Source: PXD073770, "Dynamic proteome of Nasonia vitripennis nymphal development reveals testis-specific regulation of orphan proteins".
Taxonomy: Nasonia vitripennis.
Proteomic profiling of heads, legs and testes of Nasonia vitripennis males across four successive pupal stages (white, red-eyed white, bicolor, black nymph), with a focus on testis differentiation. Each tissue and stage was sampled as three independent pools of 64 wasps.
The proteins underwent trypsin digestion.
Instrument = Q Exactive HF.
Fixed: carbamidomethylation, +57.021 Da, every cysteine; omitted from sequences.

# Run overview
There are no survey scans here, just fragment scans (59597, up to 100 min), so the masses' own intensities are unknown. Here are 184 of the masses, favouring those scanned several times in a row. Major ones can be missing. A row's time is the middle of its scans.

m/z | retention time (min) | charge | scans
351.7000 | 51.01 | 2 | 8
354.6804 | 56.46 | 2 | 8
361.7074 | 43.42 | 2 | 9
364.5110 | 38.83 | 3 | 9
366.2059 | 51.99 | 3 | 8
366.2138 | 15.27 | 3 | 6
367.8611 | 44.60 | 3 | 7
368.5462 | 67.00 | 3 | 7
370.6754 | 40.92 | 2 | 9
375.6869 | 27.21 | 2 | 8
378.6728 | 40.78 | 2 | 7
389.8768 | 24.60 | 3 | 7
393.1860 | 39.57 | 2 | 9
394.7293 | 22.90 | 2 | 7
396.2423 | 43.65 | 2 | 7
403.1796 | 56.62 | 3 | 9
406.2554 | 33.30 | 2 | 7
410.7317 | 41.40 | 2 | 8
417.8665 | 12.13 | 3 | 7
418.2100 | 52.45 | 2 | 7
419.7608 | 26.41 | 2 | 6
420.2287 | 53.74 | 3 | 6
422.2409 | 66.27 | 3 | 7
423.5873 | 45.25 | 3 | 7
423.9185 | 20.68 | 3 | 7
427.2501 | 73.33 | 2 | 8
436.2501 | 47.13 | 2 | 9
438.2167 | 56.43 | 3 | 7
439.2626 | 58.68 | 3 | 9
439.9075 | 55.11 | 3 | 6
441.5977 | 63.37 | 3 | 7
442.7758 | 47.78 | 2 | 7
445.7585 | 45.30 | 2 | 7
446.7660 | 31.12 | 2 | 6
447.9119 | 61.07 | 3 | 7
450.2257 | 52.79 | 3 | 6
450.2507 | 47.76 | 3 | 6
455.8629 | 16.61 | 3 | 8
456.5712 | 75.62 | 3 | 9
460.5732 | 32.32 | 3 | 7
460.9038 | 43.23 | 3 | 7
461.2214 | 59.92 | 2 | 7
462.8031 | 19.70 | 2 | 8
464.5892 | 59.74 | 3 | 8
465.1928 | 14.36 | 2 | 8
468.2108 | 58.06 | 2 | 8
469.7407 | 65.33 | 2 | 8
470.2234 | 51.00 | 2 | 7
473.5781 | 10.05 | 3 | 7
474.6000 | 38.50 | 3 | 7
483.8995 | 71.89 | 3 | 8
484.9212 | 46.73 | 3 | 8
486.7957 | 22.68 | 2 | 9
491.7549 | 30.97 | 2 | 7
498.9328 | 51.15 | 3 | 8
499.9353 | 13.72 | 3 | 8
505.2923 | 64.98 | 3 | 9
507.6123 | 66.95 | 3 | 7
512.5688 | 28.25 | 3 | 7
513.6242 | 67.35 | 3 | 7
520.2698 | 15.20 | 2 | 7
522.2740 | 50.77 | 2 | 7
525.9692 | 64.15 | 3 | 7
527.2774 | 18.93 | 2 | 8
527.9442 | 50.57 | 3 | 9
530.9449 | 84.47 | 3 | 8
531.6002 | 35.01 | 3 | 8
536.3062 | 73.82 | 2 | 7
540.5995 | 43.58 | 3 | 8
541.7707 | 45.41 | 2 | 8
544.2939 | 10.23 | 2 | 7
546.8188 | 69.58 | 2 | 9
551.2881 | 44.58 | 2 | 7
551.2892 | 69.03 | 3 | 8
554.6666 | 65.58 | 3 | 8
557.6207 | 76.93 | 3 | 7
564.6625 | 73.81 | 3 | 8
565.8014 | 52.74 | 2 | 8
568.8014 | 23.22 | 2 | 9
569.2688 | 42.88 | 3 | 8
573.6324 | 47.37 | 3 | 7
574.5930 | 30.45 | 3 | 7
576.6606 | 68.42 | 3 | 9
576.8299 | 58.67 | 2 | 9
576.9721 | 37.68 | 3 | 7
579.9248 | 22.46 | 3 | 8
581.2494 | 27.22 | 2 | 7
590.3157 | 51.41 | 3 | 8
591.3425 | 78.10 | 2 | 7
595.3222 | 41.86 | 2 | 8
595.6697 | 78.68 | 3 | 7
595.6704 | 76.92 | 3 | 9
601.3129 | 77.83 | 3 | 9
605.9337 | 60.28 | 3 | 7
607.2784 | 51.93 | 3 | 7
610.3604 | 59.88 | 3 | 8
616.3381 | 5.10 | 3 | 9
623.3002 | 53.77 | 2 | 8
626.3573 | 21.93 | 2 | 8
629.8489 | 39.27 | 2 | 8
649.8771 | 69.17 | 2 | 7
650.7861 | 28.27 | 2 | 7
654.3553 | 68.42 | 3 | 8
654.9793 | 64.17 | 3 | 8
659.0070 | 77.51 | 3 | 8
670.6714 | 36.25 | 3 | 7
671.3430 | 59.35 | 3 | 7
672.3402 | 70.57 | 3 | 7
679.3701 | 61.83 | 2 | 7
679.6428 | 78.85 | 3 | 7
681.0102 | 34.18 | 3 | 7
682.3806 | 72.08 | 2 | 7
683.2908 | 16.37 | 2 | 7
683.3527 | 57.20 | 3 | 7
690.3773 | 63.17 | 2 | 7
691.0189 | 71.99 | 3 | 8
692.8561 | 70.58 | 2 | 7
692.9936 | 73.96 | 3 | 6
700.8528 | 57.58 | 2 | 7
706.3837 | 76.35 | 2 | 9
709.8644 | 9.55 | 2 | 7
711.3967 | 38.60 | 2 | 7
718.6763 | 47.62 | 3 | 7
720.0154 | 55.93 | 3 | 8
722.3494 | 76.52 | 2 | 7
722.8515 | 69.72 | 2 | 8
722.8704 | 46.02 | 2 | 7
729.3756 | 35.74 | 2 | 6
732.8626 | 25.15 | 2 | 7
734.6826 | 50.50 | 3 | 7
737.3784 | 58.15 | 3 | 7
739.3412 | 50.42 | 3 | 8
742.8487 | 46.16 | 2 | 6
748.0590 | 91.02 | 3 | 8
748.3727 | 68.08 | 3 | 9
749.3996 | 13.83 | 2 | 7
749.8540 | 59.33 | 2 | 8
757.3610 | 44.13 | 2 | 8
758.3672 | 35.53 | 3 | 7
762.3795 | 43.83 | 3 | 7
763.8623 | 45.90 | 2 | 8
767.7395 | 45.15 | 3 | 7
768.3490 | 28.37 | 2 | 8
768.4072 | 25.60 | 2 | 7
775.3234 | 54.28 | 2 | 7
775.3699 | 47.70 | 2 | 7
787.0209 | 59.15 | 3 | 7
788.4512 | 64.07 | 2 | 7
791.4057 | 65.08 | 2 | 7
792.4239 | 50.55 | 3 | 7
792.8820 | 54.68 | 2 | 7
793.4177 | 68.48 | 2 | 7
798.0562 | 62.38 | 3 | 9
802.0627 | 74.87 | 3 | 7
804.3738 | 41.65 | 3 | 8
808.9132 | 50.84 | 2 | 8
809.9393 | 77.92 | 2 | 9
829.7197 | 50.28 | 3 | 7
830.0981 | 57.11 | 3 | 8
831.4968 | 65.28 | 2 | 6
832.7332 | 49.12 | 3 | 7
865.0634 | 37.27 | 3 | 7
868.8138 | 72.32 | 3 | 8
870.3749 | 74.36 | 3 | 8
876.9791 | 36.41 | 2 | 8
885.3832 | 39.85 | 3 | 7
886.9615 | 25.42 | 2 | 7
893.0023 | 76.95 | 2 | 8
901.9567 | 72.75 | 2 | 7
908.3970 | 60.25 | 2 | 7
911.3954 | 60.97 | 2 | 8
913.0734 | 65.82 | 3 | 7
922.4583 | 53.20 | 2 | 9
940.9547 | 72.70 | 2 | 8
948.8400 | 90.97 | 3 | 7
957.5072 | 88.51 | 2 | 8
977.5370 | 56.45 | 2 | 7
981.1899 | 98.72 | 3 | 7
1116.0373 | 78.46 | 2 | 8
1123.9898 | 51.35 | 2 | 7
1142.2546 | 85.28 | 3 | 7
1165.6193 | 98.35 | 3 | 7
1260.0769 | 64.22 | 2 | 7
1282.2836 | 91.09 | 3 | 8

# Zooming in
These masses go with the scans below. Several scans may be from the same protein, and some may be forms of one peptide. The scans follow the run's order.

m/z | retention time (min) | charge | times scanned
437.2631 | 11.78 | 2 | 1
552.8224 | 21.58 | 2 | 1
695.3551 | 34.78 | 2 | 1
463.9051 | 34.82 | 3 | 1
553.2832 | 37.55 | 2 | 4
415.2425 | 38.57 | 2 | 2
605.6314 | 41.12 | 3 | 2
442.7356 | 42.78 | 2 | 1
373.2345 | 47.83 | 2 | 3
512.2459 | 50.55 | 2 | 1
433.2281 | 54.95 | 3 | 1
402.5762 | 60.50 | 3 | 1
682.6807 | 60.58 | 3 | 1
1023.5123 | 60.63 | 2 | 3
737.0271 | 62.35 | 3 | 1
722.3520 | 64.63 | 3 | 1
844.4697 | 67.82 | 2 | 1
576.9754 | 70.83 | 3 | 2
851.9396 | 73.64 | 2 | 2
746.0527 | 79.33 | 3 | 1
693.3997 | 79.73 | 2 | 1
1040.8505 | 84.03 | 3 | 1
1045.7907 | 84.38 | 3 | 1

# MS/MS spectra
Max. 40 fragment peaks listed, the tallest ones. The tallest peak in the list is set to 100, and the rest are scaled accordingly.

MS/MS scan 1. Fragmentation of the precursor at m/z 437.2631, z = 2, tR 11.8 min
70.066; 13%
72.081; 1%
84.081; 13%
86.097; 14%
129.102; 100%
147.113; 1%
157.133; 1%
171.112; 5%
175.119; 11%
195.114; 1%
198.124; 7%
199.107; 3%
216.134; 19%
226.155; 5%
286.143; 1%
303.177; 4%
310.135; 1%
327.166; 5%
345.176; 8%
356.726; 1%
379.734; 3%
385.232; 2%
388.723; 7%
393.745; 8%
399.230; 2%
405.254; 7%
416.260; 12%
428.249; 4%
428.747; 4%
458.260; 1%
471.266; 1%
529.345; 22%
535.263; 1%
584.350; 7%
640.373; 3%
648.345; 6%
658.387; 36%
Top candidate: SKEIIQR, 0.99
Protein: VOC domain-containing protein (100120111, A0A7M7GCU7)
Peak annotations:
  658.387 y5+
  529.345 y4+
  216.134 b2+
  86.097 imm. L/I
  84.081 imm. K-NH3
  416.260 y3+
  175.119 y1+
  345.176 b3+
  393.745 y6++
  198.124 b2-H2O+
  327.166 b3-H2O+
  428.747 precursor-NH3++
  303.177 y2+
  199.107 b2-NH3+
  640.373 y5-H2O+
  385.232 y6-NH3++
  458.260 b4+

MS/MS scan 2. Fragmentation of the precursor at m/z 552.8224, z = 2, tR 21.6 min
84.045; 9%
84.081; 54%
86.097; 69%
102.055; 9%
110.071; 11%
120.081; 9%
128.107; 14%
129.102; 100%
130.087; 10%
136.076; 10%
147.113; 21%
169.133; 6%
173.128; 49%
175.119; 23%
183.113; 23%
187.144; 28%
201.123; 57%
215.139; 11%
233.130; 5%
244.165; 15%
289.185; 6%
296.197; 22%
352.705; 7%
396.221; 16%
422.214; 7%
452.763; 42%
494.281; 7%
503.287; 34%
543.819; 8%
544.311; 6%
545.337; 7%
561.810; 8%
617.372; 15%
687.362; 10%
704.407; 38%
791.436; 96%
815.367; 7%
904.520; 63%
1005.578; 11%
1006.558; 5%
Top candidate: VTLSSSNLKR, 0.99
Protein: VOC domain-containing protein (100120111, A0A7M7GCU7)
Peak annotations:
  791.436 y7+
  86.097 imm. L/I
  904.520 y8+
  201.123 b2+
  84.081 imm. K-NH3
  173.128 a2+
  452.763 y8++
  704.407 y6+
  503.287 y9++
  187.144 internal TL-CO
  175.119 y1+
  183.113 b2-H2O+
  296.197 b3-H2O+
  396.221 y7++
  617.372 y5+
  215.139 internal TL
  543.819 precursor-H2O++
  494.281 y9-H2O++
  352.705 y6++
  544.311 precursor-NH3++

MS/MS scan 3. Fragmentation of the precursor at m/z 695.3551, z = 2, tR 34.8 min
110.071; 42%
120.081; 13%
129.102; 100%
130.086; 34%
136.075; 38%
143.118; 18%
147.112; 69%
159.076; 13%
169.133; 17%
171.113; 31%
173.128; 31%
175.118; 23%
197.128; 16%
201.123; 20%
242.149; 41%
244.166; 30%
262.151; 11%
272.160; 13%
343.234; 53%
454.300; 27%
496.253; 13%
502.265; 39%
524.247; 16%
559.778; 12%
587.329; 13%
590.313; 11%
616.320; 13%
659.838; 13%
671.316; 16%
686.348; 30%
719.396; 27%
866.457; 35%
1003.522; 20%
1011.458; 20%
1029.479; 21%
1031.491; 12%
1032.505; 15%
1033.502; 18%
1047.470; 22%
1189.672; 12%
Top candidate: ASLDHFTSSTPVK, 0.99
Protein: Nucleolar protein 4 helical domain-containing protein (A0A7M7PZI3)
Peak annotations:
  129.102 y1-H2O+
  147.112 y1+
  343.234 y3+
  110.071 imm. H
  502.265 y9++
  866.457 y8+
  130.086 y1-NH3+
  173.128 internal SL-CO
  686.348 precursor-H2O++
  244.166 a3+
  719.396 y7+
  1047.470 b10+
  201.123 internal SL
  1003.522 y9+
  169.133 internal PV-CO
  524.247 b5+
  671.316 b6+
  197.128 internal PV
  496.253 a5+
  272.160 b3+
  659.838 y12++
  616.320 y11++
  159.076 b2+
  120.081 imm. F
  559.778 y10++

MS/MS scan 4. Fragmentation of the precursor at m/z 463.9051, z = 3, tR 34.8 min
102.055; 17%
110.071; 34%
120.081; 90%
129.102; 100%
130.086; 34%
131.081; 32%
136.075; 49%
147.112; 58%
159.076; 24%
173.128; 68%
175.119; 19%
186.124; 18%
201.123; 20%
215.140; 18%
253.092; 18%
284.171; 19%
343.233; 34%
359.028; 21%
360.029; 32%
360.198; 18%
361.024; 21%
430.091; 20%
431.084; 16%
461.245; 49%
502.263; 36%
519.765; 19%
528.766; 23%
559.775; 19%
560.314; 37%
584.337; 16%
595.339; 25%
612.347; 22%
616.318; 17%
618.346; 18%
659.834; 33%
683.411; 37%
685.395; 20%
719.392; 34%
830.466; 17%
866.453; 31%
The same neutral mass as scan 3, at another charge and at about the same time. The peaks in common include that scan's y1+, y3+, y7+, y8+, y9++, y10++, y11++ and y12++.
Top candidate: ASLDHFTSSTPVK, 0.99
Protein: Nucleolar protein 4 helical domain-containing protein (A0A7M7PZI3)
Peak annotations:
  129.102 y1-H2O+
  120.081 imm. F
  173.128 internal SL-CO
  147.112 y1+
  502.263 y9++
  343.233 y3+
  130.086 y1-NH3+
  719.392 y7+
  110.071 imm. H
  659.834 y12++
  131.081 a2+
  866.453 y8+
  159.076 b2+
  201.123 internal SL
  559.775 y10++
  618.346 y6+
  253.092 internal DH
  360.198 y7++
  616.318 y11++

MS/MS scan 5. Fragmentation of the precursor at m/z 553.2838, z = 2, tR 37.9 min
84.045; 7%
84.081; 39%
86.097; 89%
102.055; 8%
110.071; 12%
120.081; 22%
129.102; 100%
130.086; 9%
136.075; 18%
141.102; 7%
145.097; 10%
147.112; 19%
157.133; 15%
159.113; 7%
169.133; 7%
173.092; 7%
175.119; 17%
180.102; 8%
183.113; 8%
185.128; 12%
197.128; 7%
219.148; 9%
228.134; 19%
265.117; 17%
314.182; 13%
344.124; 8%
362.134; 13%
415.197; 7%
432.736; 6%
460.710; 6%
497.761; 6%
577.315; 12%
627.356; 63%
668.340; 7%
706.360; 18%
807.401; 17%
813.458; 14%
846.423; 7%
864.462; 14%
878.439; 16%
Top candidate: LNATEMTAVR, 0.90
Protein: Nucleolar protein 4 helical domain-containing protein (A0A7M7PZI3)
Peak annotations:
  86.097 imm. L/I
  228.134 b2+
  706.360 y6+
  807.401 y7+
  175.119 y1+
  878.439 y8+
  577.315 y5+
  102.055 imm. E
  84.045 imm. E-H2O

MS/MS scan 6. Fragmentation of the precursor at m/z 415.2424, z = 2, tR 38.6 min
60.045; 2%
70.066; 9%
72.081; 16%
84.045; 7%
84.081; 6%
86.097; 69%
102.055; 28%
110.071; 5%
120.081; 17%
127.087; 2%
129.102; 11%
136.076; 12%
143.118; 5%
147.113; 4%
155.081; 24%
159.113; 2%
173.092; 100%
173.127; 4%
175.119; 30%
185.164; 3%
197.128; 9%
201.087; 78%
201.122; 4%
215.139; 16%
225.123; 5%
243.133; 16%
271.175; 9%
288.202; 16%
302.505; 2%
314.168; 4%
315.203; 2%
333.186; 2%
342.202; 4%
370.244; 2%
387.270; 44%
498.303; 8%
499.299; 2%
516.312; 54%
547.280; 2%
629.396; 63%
Top candidate: AELEVIR, 0.99
Protein: VOC domain-containing protein (100120111, A0A7M7GCU7)
Peak annotations:
  173.092 a2+
  201.087 b2+
  86.097 imm. L/I
  629.396 y5+
  516.312 y4+
  387.270 y3+
  175.119 y1+
  102.055 imm. E
  288.202 y2+
  215.139 internal EL-CO
  72.081 imm. V
  243.133 internal EL
  271.175 y2-NH3+
  498.303 y4-H2O+
  84.045 imm. E-H2O
  225.123 internal EL-H2O
  342.202 internal LEV
  314.168 b3+
  315.203 y5++
  370.244 y3-NH3+

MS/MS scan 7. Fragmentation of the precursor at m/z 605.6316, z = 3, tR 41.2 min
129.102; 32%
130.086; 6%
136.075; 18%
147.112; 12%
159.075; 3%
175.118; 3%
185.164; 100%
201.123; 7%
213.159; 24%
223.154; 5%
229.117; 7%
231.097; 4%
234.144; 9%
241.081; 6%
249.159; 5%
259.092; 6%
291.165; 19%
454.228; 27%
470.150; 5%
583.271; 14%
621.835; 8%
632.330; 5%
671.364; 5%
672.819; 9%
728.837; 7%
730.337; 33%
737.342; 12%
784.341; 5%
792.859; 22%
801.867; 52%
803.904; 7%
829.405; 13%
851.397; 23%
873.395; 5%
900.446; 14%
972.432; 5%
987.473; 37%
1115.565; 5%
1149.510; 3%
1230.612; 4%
Top candidate: LVEENDKSAVFEYGSK, 0.99
Protein: VOC domain-containing protein (100120111, A0A7M7GCU7)
Peak annotations:
  185.164 a2+
  801.867 y14++
  987.473 y9+
  730.337 y6+
  129.102 y1-H2O+
  454.228 y4+
  213.159 b2+
  851.397 y15++
  792.859 y14-H2O++
  291.165 y3+
  136.075 imm. Y
  900.446 y8+
  583.271 y5+
  829.405 y7+
  147.112 y1+
  737.342 y13++
  234.144 y2+
  672.819 y12++
  728.837 y13-NH3++
  229.117 internal VE
  201.123 internal VE-CO
  241.081 internal EE-H2O
  130.086 y1-NH3+
  259.092 internal EE
  1115.565 y10+
  231.097 internal EE-CO
  159.075 internal SA

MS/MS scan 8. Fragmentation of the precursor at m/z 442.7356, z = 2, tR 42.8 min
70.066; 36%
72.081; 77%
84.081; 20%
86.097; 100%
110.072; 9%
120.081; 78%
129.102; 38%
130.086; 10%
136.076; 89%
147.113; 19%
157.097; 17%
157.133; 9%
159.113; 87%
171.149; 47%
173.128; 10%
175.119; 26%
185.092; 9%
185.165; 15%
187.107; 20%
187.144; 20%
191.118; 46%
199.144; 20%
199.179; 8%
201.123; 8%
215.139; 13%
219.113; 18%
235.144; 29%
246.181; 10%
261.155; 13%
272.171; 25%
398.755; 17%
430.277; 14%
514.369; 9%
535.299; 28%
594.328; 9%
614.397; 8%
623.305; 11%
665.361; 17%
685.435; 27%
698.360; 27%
Top candidate: SVYGGFVR, 0.65
Protein: Diphosphomevalonate decarboxylase (100116409, A0A7M7PV99), if the peptide is right
Peak annotations:
  136.076 imm. Y
  159.113 a2+
  120.081 imm. F
  72.081 imm. V
  535.299 y5+
  698.360 y6+
  175.119 y1+
  187.107 b2+

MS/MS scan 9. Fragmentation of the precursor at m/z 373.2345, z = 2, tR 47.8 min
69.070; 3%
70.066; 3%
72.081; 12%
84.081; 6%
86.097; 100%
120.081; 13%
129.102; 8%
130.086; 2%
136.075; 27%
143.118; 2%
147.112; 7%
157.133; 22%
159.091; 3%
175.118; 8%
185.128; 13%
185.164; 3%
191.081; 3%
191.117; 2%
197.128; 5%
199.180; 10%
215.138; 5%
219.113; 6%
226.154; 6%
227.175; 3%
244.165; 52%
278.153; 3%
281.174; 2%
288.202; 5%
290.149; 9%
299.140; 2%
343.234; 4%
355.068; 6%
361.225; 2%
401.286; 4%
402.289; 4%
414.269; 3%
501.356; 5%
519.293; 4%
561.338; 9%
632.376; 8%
Top candidate: IAFAVPK, 0.99
Protein: VOC domain-containing protein (100120111, A0A7M7GCU7)
Peak annotations:
  86.097 imm. L/I
  244.165 y2+
  157.133 a2+
  185.128 b2+
  120.081 imm. F
  72.081 imm. V
  290.149 internal AFA
  561.338 y5+
  129.102 y1-H2O+
  632.376 y6+
  147.112 y1+
  226.154 y2-H2O+
  219.113 internal AF
  84.081 imm. K-NH3
  197.128 internal VP
  343.234 y3+
  414.269 y4+
  70.066 imm. P
  191.117 internal AF-CO
  130.086 y1-NH3+
  281.174 y5++

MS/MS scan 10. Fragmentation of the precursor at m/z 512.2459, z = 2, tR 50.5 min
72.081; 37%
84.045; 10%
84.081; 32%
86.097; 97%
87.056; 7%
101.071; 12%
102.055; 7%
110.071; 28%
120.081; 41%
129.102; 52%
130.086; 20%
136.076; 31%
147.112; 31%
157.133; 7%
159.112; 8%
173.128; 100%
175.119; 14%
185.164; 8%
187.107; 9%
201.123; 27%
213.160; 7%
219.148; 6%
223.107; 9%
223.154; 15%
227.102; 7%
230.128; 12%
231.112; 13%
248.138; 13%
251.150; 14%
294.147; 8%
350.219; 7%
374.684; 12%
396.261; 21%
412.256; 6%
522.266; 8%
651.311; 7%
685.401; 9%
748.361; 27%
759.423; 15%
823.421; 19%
Top candidate: QFPEFAER, 0.70
Protein: Nucleolar protein 4 helical domain-containing protein (A0A7M7PZI3), if the peptide is right
Peak annotations:
  120.081 imm. F
  748.361 y6+
  175.119 y1+
  248.138 a2+
  374.684 y6++
  101.071 a1+
  84.045 imm. E-H2O
  522.266 y4+
  651.311 y5+
  102.055 imm. E

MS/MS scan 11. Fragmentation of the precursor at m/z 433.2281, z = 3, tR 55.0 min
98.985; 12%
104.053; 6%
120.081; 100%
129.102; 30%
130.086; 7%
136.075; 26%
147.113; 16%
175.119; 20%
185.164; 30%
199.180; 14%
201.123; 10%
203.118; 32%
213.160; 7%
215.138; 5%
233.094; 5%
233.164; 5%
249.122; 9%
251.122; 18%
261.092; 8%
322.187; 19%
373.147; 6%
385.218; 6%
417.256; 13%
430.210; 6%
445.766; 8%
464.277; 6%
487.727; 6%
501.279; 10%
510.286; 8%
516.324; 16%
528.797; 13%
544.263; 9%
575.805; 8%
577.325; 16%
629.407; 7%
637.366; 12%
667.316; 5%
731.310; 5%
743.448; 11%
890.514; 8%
Top candidate: FMEFNLVNKR, 0.99
Protein: Prefoldin subunit 3 (100117571, A0A7M7LIS5)
Peak annotations:
  120.081 imm. F
  185.164 internal LV-CO
  175.119 y1+
  251.122 a2+
  516.324 y4+
  417.256 y3+
  743.448 y6+
  501.279 y8-H2O++
  445.766 y7++
  510.286 y8++
  890.514 y7+
  575.805 y9++
  261.092 internal ME
  213.160 internal LV
  629.407 y5+
  104.053 imm. M
  233.094 internal ME-CO

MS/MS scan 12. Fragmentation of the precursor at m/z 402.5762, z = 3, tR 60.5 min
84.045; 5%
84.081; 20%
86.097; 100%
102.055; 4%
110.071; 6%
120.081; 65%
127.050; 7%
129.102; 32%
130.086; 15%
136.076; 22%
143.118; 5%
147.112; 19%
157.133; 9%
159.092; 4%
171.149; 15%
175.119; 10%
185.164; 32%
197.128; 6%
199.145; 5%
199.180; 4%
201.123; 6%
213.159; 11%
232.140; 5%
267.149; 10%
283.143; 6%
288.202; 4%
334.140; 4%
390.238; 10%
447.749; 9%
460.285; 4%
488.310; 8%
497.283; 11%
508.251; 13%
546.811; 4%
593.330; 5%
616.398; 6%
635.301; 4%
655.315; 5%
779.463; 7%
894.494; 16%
Top candidate: IVVDYKDILK, 0.99
Protein: histone acetyltransferase (A0A7M7Q5K8)
Peak annotations:
  86.097 imm. L/I
  129.102 y1-H2O+
  185.164 a2+
  136.076 imm. Y
  84.081 imm. K-NH3
  147.112 y1+
  894.494 y7+
  171.149 internal VV-CO
  130.086 y1-NH3+
  213.159 b2+
  497.283 y8++
  390.238 y6++
  447.749 y7++
  488.310 y4+
  779.463 y6+
  616.398 y5+
  199.145 internal VV
  546.811 y9++

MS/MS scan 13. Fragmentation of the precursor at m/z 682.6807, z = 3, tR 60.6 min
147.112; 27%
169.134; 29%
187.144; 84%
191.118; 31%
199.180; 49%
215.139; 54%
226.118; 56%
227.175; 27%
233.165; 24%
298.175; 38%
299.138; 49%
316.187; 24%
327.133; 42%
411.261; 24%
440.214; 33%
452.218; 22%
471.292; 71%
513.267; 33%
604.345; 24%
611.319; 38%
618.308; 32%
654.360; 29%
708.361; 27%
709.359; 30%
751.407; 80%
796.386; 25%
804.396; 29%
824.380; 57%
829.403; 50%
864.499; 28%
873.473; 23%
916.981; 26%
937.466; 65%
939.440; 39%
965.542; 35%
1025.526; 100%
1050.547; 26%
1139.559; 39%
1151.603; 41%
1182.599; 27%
Top candidate: YYIINEPQPVDQDPVQK, 0.90
Protein: VOC domain-containing protein (100120111, A0A7M7GCU7)
Peak annotations:
  1025.526 y9+
  471.292 y4+
  829.403 y7+
  299.138 a2+
  327.133 b2+
  440.214 b3+
  513.267 y9++
  147.112 y1+
  796.386 b6+
Likely also present: TLTIIDSGIGM(ox)TK/2 at m/z 683.37, with b2+ 215.139, b3+ 316.187, y4+ 452.218, y8+ 824.380, y9+ 937.466, y10+ 1050.547

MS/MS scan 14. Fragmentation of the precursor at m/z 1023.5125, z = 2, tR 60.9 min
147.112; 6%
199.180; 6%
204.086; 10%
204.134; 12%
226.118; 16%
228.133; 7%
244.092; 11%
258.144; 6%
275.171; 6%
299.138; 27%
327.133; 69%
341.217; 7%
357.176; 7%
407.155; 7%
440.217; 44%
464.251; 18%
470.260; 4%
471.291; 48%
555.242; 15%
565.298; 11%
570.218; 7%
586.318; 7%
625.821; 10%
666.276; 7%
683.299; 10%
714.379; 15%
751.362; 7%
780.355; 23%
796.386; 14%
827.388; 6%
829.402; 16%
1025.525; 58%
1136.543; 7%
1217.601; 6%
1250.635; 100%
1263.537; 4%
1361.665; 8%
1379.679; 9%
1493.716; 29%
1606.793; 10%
Same neutral mass as scan 13, at another charge and at about the same time. Shared peaks include scan 13's b2+, b3+, b6+, y1+, y4+, y7+ and y9+.
Top candidate: YYIINEPQPVDQDPVQK, 0.99
Protein: VOC domain-containing protein (100120111, A0A7M7GCU7)
Peak annotations:
  1250.635 y11+
  327.133 b2+
  1025.525 y9+
  471.291 y4+
  440.217 b3+
  1493.716 y13+
  299.138 a2+
  829.402 y7+
  226.118 internal PQ
  714.379 y6+
  555.242 internal PVDQD
  796.386 b6+
  244.092 internal NE
  1606.793 y14+
  625.821 y11++
  1379.679 y12+
  1361.665 y12-H2O+
  357.176 internal INE
  228.133 internal IN
  341.217 internal IIN
  586.318 y5+
  275.171 y2+
  258.144 y2-NH3+
  147.112 y1+
  470.260 internal IINE

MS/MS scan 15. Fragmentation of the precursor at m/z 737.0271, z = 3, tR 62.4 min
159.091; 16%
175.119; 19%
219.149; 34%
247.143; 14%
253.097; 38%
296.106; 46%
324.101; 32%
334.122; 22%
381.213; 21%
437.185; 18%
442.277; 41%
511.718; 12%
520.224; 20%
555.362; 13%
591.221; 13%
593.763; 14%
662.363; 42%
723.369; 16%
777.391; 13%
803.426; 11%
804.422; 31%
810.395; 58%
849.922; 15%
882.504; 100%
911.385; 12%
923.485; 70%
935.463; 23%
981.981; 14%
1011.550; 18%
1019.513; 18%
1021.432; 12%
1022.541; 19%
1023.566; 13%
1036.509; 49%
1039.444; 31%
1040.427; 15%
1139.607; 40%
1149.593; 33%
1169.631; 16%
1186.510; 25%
Top candidate: NNSHDLETQFVLSDQVYAK isolated at M+1, 0.90
Protein: Prefoldin subunit 3 (100117571, A0A7M7LIS5)
Peak annotations:
  923.485 y8+
  810.395 y7+
  1039.444 b9+
  1186.510 b10+
  381.213 y3+
  520.224 b9++
  1022.541 y9+
  723.369 y6+
  1169.631 y10+
  593.763 b10++
  981.981 y17-NH3++
  511.718 b9-NH3++
  1021.432 b9-H2O+
  911.385 b8+

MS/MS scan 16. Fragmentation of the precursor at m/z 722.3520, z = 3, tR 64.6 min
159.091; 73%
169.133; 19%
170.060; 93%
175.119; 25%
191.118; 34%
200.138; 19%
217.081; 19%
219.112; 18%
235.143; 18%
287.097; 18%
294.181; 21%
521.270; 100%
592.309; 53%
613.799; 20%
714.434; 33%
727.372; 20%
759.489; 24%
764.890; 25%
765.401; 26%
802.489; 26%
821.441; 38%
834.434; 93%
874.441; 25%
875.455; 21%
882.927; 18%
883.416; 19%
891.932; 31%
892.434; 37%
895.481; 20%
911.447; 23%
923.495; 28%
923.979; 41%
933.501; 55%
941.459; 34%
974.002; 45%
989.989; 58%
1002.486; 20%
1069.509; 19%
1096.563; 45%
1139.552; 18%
Top candidate: WPVEEQDGKYVLEAPGGYK, 0.90
Protein: VOC domain-containing protein (100120111, A0A7M7GCU7)
Peak annotations:
  521.270 y5+
  834.434 y8+
  159.091 imm. W
  989.989 y18++
  933.501 y9+
  592.309 y6+
  1096.563 y10+
  892.434 y16++ 13C
  941.459 y17++
  891.932 y16++
  883.416 y16-NH3++
  882.927 y16-H2O++

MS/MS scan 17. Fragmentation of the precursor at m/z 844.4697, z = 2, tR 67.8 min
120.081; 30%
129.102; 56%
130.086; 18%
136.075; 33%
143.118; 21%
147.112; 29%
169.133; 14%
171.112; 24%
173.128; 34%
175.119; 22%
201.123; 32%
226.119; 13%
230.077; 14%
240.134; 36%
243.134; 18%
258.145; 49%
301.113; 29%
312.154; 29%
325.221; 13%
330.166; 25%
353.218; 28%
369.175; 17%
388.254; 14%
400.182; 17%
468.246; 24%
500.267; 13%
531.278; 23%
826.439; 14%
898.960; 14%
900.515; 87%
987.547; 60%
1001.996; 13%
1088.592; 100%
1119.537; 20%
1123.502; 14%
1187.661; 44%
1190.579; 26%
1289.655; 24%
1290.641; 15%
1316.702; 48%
Top candidate: GISIEVTSPSQSLLQK isolated at M+1, 0.99
Protein: Diphosphomevalonate decarboxylase (100116409, A0A7M7PV99)
Peak annotations:
  1088.592 y10+
  900.515 y8+
  987.547 y9+
  129.102 y1-H2O+
  258.145 b3+
  1316.702 y12+
  1187.661 y11+
  240.134 b3-H2O+
  173.128 internal IS-CO
  201.123 internal IS
  312.154 internal SIE-H2O
  147.112 y1+
  353.218 b4-H2O+
  330.166 internal SIE
  171.112 b2+
  143.118 a2+
  130.086 y1-NH3+
  243.134 internal IE
  400.182 internal SPSQ
  388.254 y3+
  500.267 b5+

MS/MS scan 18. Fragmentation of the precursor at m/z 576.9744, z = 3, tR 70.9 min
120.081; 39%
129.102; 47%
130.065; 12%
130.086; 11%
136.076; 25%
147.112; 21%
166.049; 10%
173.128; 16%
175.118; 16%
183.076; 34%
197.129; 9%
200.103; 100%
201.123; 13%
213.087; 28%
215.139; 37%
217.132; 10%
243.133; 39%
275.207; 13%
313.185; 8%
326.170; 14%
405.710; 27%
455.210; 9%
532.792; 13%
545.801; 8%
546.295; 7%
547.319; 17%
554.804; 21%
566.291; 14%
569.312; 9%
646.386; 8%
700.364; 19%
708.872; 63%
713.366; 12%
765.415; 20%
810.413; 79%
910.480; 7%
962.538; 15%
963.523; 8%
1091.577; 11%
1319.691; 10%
Top candidate: AQIPDLENSLEMIKK, 0.90
Protein: Prefoldin subunit 3 (100117571, A0A7M7LIS5)
Peak annotations:
  200.103 b2+
  708.872 y12++
  129.102 y1-H2O+
  183.076 b2-NH3+
  147.112 y1+
  765.415 y13++
  700.364 y12-NH3++
  962.538 y8+
  326.170 internal IPD
  275.207 y2+
  130.086 y1-NH3+
  1091.577 y9+
  1319.691 y11+
  455.210 internal PDLE
  313.185 b3+
  546.295 y9++

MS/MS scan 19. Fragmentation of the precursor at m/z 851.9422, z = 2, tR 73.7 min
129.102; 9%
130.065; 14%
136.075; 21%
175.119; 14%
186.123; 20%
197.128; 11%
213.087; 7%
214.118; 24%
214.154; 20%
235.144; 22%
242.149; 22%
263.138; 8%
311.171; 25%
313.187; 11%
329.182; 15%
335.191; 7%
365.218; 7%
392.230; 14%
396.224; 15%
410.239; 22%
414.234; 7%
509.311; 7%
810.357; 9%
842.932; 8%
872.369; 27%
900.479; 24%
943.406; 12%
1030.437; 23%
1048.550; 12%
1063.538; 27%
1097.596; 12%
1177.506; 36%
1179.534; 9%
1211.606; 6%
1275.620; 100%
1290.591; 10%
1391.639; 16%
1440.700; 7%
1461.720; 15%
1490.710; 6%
Top candidate: QLSVPDYPSEAILDR, 0.90
Protein: VOC domain-containing protein (100120111, A0A7M7GCU7)
Peak annotations:
  1275.620 y11+
  1063.538 y9+
  311.171 b3-H2O+
  900.479 y8+
  242.149 b2+
  410.239 b4-H2O+
  136.075 imm. Y
  214.154 a2+
  1461.720 y13+
  329.182 b3+
  175.119 y1+
  197.128 internal VP
  842.932 precursor-H2O++
  213.087 internal PD

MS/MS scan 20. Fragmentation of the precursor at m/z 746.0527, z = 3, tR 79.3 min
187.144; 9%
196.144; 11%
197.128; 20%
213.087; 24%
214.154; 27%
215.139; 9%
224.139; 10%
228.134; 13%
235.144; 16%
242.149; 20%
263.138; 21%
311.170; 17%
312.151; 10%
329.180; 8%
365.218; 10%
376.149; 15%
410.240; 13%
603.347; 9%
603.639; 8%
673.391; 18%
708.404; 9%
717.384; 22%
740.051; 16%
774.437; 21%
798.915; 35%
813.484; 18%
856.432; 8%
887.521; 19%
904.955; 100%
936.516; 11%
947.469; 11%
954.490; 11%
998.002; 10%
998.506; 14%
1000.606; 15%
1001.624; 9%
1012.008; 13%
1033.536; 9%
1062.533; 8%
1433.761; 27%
Compared with scan 19, this peptide measures about 533.27 Da heavier. Shared peaks include scan 19's b2+ and b3+. Shifted by that mass: that scan's y8+ to 1433.761 (y12+ here).
Top candidate: QLSVPDYPSEAILDRYIEK, 0.90
Protein: VOC domain-containing protein (100120111, A0A7M7GCU7)
Peak annotations:
  904.955 y15++
  798.915 y13++
  214.154 a2+
  1433.761 y12+
  213.087 internal PD
  717.384 y12++
  197.128 internal VP
  242.149 b2+
  311.170 b3-H2O+
  740.051 precursor-H2O+++
  376.149 internal PDY
  998.506 y17++ 13C
  410.240 b4-H2O+
  954.490 y16++
  936.516 y7+
  312.151 b3-NH3+
  224.139 b2-H2O+
  998.002 y17++
  708.404 y5+
  856.432 y14++
  329.180 b3+

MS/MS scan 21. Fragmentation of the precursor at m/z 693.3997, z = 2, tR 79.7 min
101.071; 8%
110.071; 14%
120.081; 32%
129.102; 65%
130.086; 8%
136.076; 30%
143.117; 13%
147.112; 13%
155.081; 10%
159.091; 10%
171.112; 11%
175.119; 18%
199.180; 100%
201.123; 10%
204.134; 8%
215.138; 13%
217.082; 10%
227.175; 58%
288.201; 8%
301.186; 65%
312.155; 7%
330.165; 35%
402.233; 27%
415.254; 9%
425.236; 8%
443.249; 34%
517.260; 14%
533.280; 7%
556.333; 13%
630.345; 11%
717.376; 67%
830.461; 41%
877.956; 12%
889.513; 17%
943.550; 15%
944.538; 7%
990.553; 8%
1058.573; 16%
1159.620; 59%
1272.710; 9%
Top candidate: ILTDLISLDTPGK, 0.99
Protein: VOC domain-containing protein (100120111, A0A7M7GCU7)
Peak annotations:
  199.180 a2+
  717.376 y7+
  129.102 y1-H2O+
  301.186 y3+
  1159.620 y11+
  227.175 b2+
  830.461 y8+
  330.165 internal LTD
  443.249 b4+
  402.233 y4+
  1058.573 y10+
  943.550 y9+
  517.260 y5+
  215.138 internal LT
  556.333 b5+
  147.112 y1+
  630.345 y6+
  155.081 internal PG
  201.123 internal IS
  217.082 internal TD
  415.254 a4+
  1272.710 y12+
  130.086 y1-NH3+
  425.236 b4-H2O+
  204.134 y2+
  312.155 internal LTD-H2O

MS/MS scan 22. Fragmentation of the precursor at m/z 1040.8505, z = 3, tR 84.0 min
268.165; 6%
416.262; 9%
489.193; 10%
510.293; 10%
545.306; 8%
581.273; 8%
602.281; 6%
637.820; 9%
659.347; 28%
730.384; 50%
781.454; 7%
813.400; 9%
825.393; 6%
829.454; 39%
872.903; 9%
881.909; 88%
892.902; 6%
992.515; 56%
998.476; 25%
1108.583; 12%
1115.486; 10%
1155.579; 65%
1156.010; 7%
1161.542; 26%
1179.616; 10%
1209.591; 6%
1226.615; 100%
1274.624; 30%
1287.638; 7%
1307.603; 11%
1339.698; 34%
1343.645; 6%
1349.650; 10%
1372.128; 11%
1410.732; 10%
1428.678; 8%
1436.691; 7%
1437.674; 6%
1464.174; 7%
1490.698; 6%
Top candidate: IHICSENNFPTAAGLASSAAGYACLAAALAK, 0.60
Protein: Diphosphomevalonate decarboxylase (100116409, A0A7M7PV99), if the peptide is right
Peak annotations:
  998.476 b20-NH3++
  1108.583 y11+
  1115.486 b9+
  1179.616 y12+
  813.400 b15++
  1437.674 b13-H2O+

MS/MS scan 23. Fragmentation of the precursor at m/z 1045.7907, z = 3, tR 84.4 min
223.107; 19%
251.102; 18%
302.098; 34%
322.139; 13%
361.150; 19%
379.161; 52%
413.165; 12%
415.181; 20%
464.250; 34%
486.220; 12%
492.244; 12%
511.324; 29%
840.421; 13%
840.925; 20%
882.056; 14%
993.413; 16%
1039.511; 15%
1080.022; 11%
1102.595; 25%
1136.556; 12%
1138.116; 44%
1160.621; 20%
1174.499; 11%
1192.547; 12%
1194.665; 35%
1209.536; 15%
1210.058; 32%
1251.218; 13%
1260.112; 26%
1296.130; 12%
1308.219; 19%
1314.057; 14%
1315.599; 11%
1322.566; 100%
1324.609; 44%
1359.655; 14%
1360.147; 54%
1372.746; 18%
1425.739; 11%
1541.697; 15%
Top candidate: SYAGIPEADFVDDVDAFMAKEENNGSSEK, 0.90
Protein: Prefoldin subunit 3 (100117571, A0A7M7LIS5)
Peak annotations:
  1322.566 y24++
  379.161 b4+
  464.250 a5+
  361.150 b4-H2O+
  223.107 a2+
  251.102 b2+
  993.413 y9+
  1209.536 y22++
  1541.697 y14+
  1314.057 y24-NH3++
  322.139 b3+
  492.244 b5+
  1192.547 y11+
  413.165 internal PEAD

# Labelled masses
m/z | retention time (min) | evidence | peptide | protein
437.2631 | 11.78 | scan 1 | SKEIIQR | VOC domain-containing protein (A0A7M7GCU7)
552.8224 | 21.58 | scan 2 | VTLSSSNLKR | VOC domain-containing protein (A0A7M7GCU7)
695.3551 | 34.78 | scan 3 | ASLDHFTSSTPVK | Nucleolar protein 4 helical domain-containing protein (A0A7M7PZI3)
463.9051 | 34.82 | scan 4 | ASLDHFTSSTPVK | Nucleolar protein 4 helical domain-containing protein (A0A7M7PZI3)
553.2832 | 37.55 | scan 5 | LNATEMTAVR | Nucleolar protein 4 helical domain-containing protein (A0A7M7PZI3)
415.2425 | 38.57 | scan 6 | AELEVIR | VOC domain-containing protein (A0A7M7GCU7)
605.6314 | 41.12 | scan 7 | LVEENDKSAVFEYGSK | VOC domain-containing protein (A0A7M7GCU7)
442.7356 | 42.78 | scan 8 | SVYGGFVR (uncertain) | Diphosphomevalonate decarboxylase (A0A7M7PV99), if the peptide is right
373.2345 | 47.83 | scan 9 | IAFAVPK | VOC domain-containing protein (A0A7M7GCU7)
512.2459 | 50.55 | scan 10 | QFPEFAER (uncertain) | Nucleolar protein 4 helical domain-containing protein (A0A7M7PZI3), if the peptide is right
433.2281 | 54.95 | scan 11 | FMEFNLVNKR | Prefoldin subunit 3 (A0A7M7LIS5)
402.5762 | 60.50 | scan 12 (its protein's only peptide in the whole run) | IVVDYKDILK | histone acetyltransferase (A0A7M7Q5K8) (rests on one peptide)
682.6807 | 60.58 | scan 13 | YYIINEPQPVDQDPVQK | VOC domain-containing protein (A0A7M7GCU7)
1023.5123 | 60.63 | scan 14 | YYIINEPQPVDQDPVQK | VOC domain-containing protein (A0A7M7GCU7)
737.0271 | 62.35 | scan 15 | NNSHDLETQFVLSDQVYAK isolated at M+1 | Prefoldin subunit 3 (A0A7M7LIS5)
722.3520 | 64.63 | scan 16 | WPVEEQDGKYVLEAPGGYK | VOC domain-containing protein (A0A7M7GCU7)
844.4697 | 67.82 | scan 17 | GISIEVTSPSQSLLQK isolated at M+1 | Diphosphomevalonate decarboxylase (A0A7M7PV99)
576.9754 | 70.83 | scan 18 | AQIPDLENSLEMIKK | Prefoldin subunit 3 (A0A7M7LIS5)
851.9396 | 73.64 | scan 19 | QLSVPDYPSEAILDR | VOC domain-containing protein (A0A7M7GCU7)
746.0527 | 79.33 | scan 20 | QLSVPDYPSEAILDRYIEK | VOC domain-containing protein (A0A7M7GCU7)
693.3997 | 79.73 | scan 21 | ILTDLISLDTPGK | VOC domain-containing protein (A0A7M7GCU7)
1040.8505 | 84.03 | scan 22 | IHICSENNFPTAAGLASSAAGYACLAAALAK (uncertain) | Diphosphomevalonate decarboxylase (A0A7M7PV99), if the peptide is right
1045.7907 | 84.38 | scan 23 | SYAGIPEADFVDDVDAFMAKEENNGSSEK | Prefoldin subunit 3 (A0A7M7LIS5)

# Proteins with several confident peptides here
- Scans 1, 2, 6, 7, 9, 13, 14, 16, 19, 20 and 21: 10 peptides of VOC domain-containing protein (100120111, A0A7M7GCU7). These scans cover residues 93-99, 105-150, 163-178, 200-213, 223-235 and 261-279 of its 285 residues.
- Scans 3, 4 and 5: 2 peptides of Nucleolar protein 4 helical domain-containing protein (A0A7M7PZI3). These scans cover residues 417-429 and 571-580 of its 608 residues. Scan 10 may belong here too.
- Scans 11, 15, 18 and 23: 4 peptides of Prefoldin subunit 3 (100117571, A0A7M7LIS5). These scans cover residues 19-47, 61-70, 75-89 and 95-113 of its 192 residues.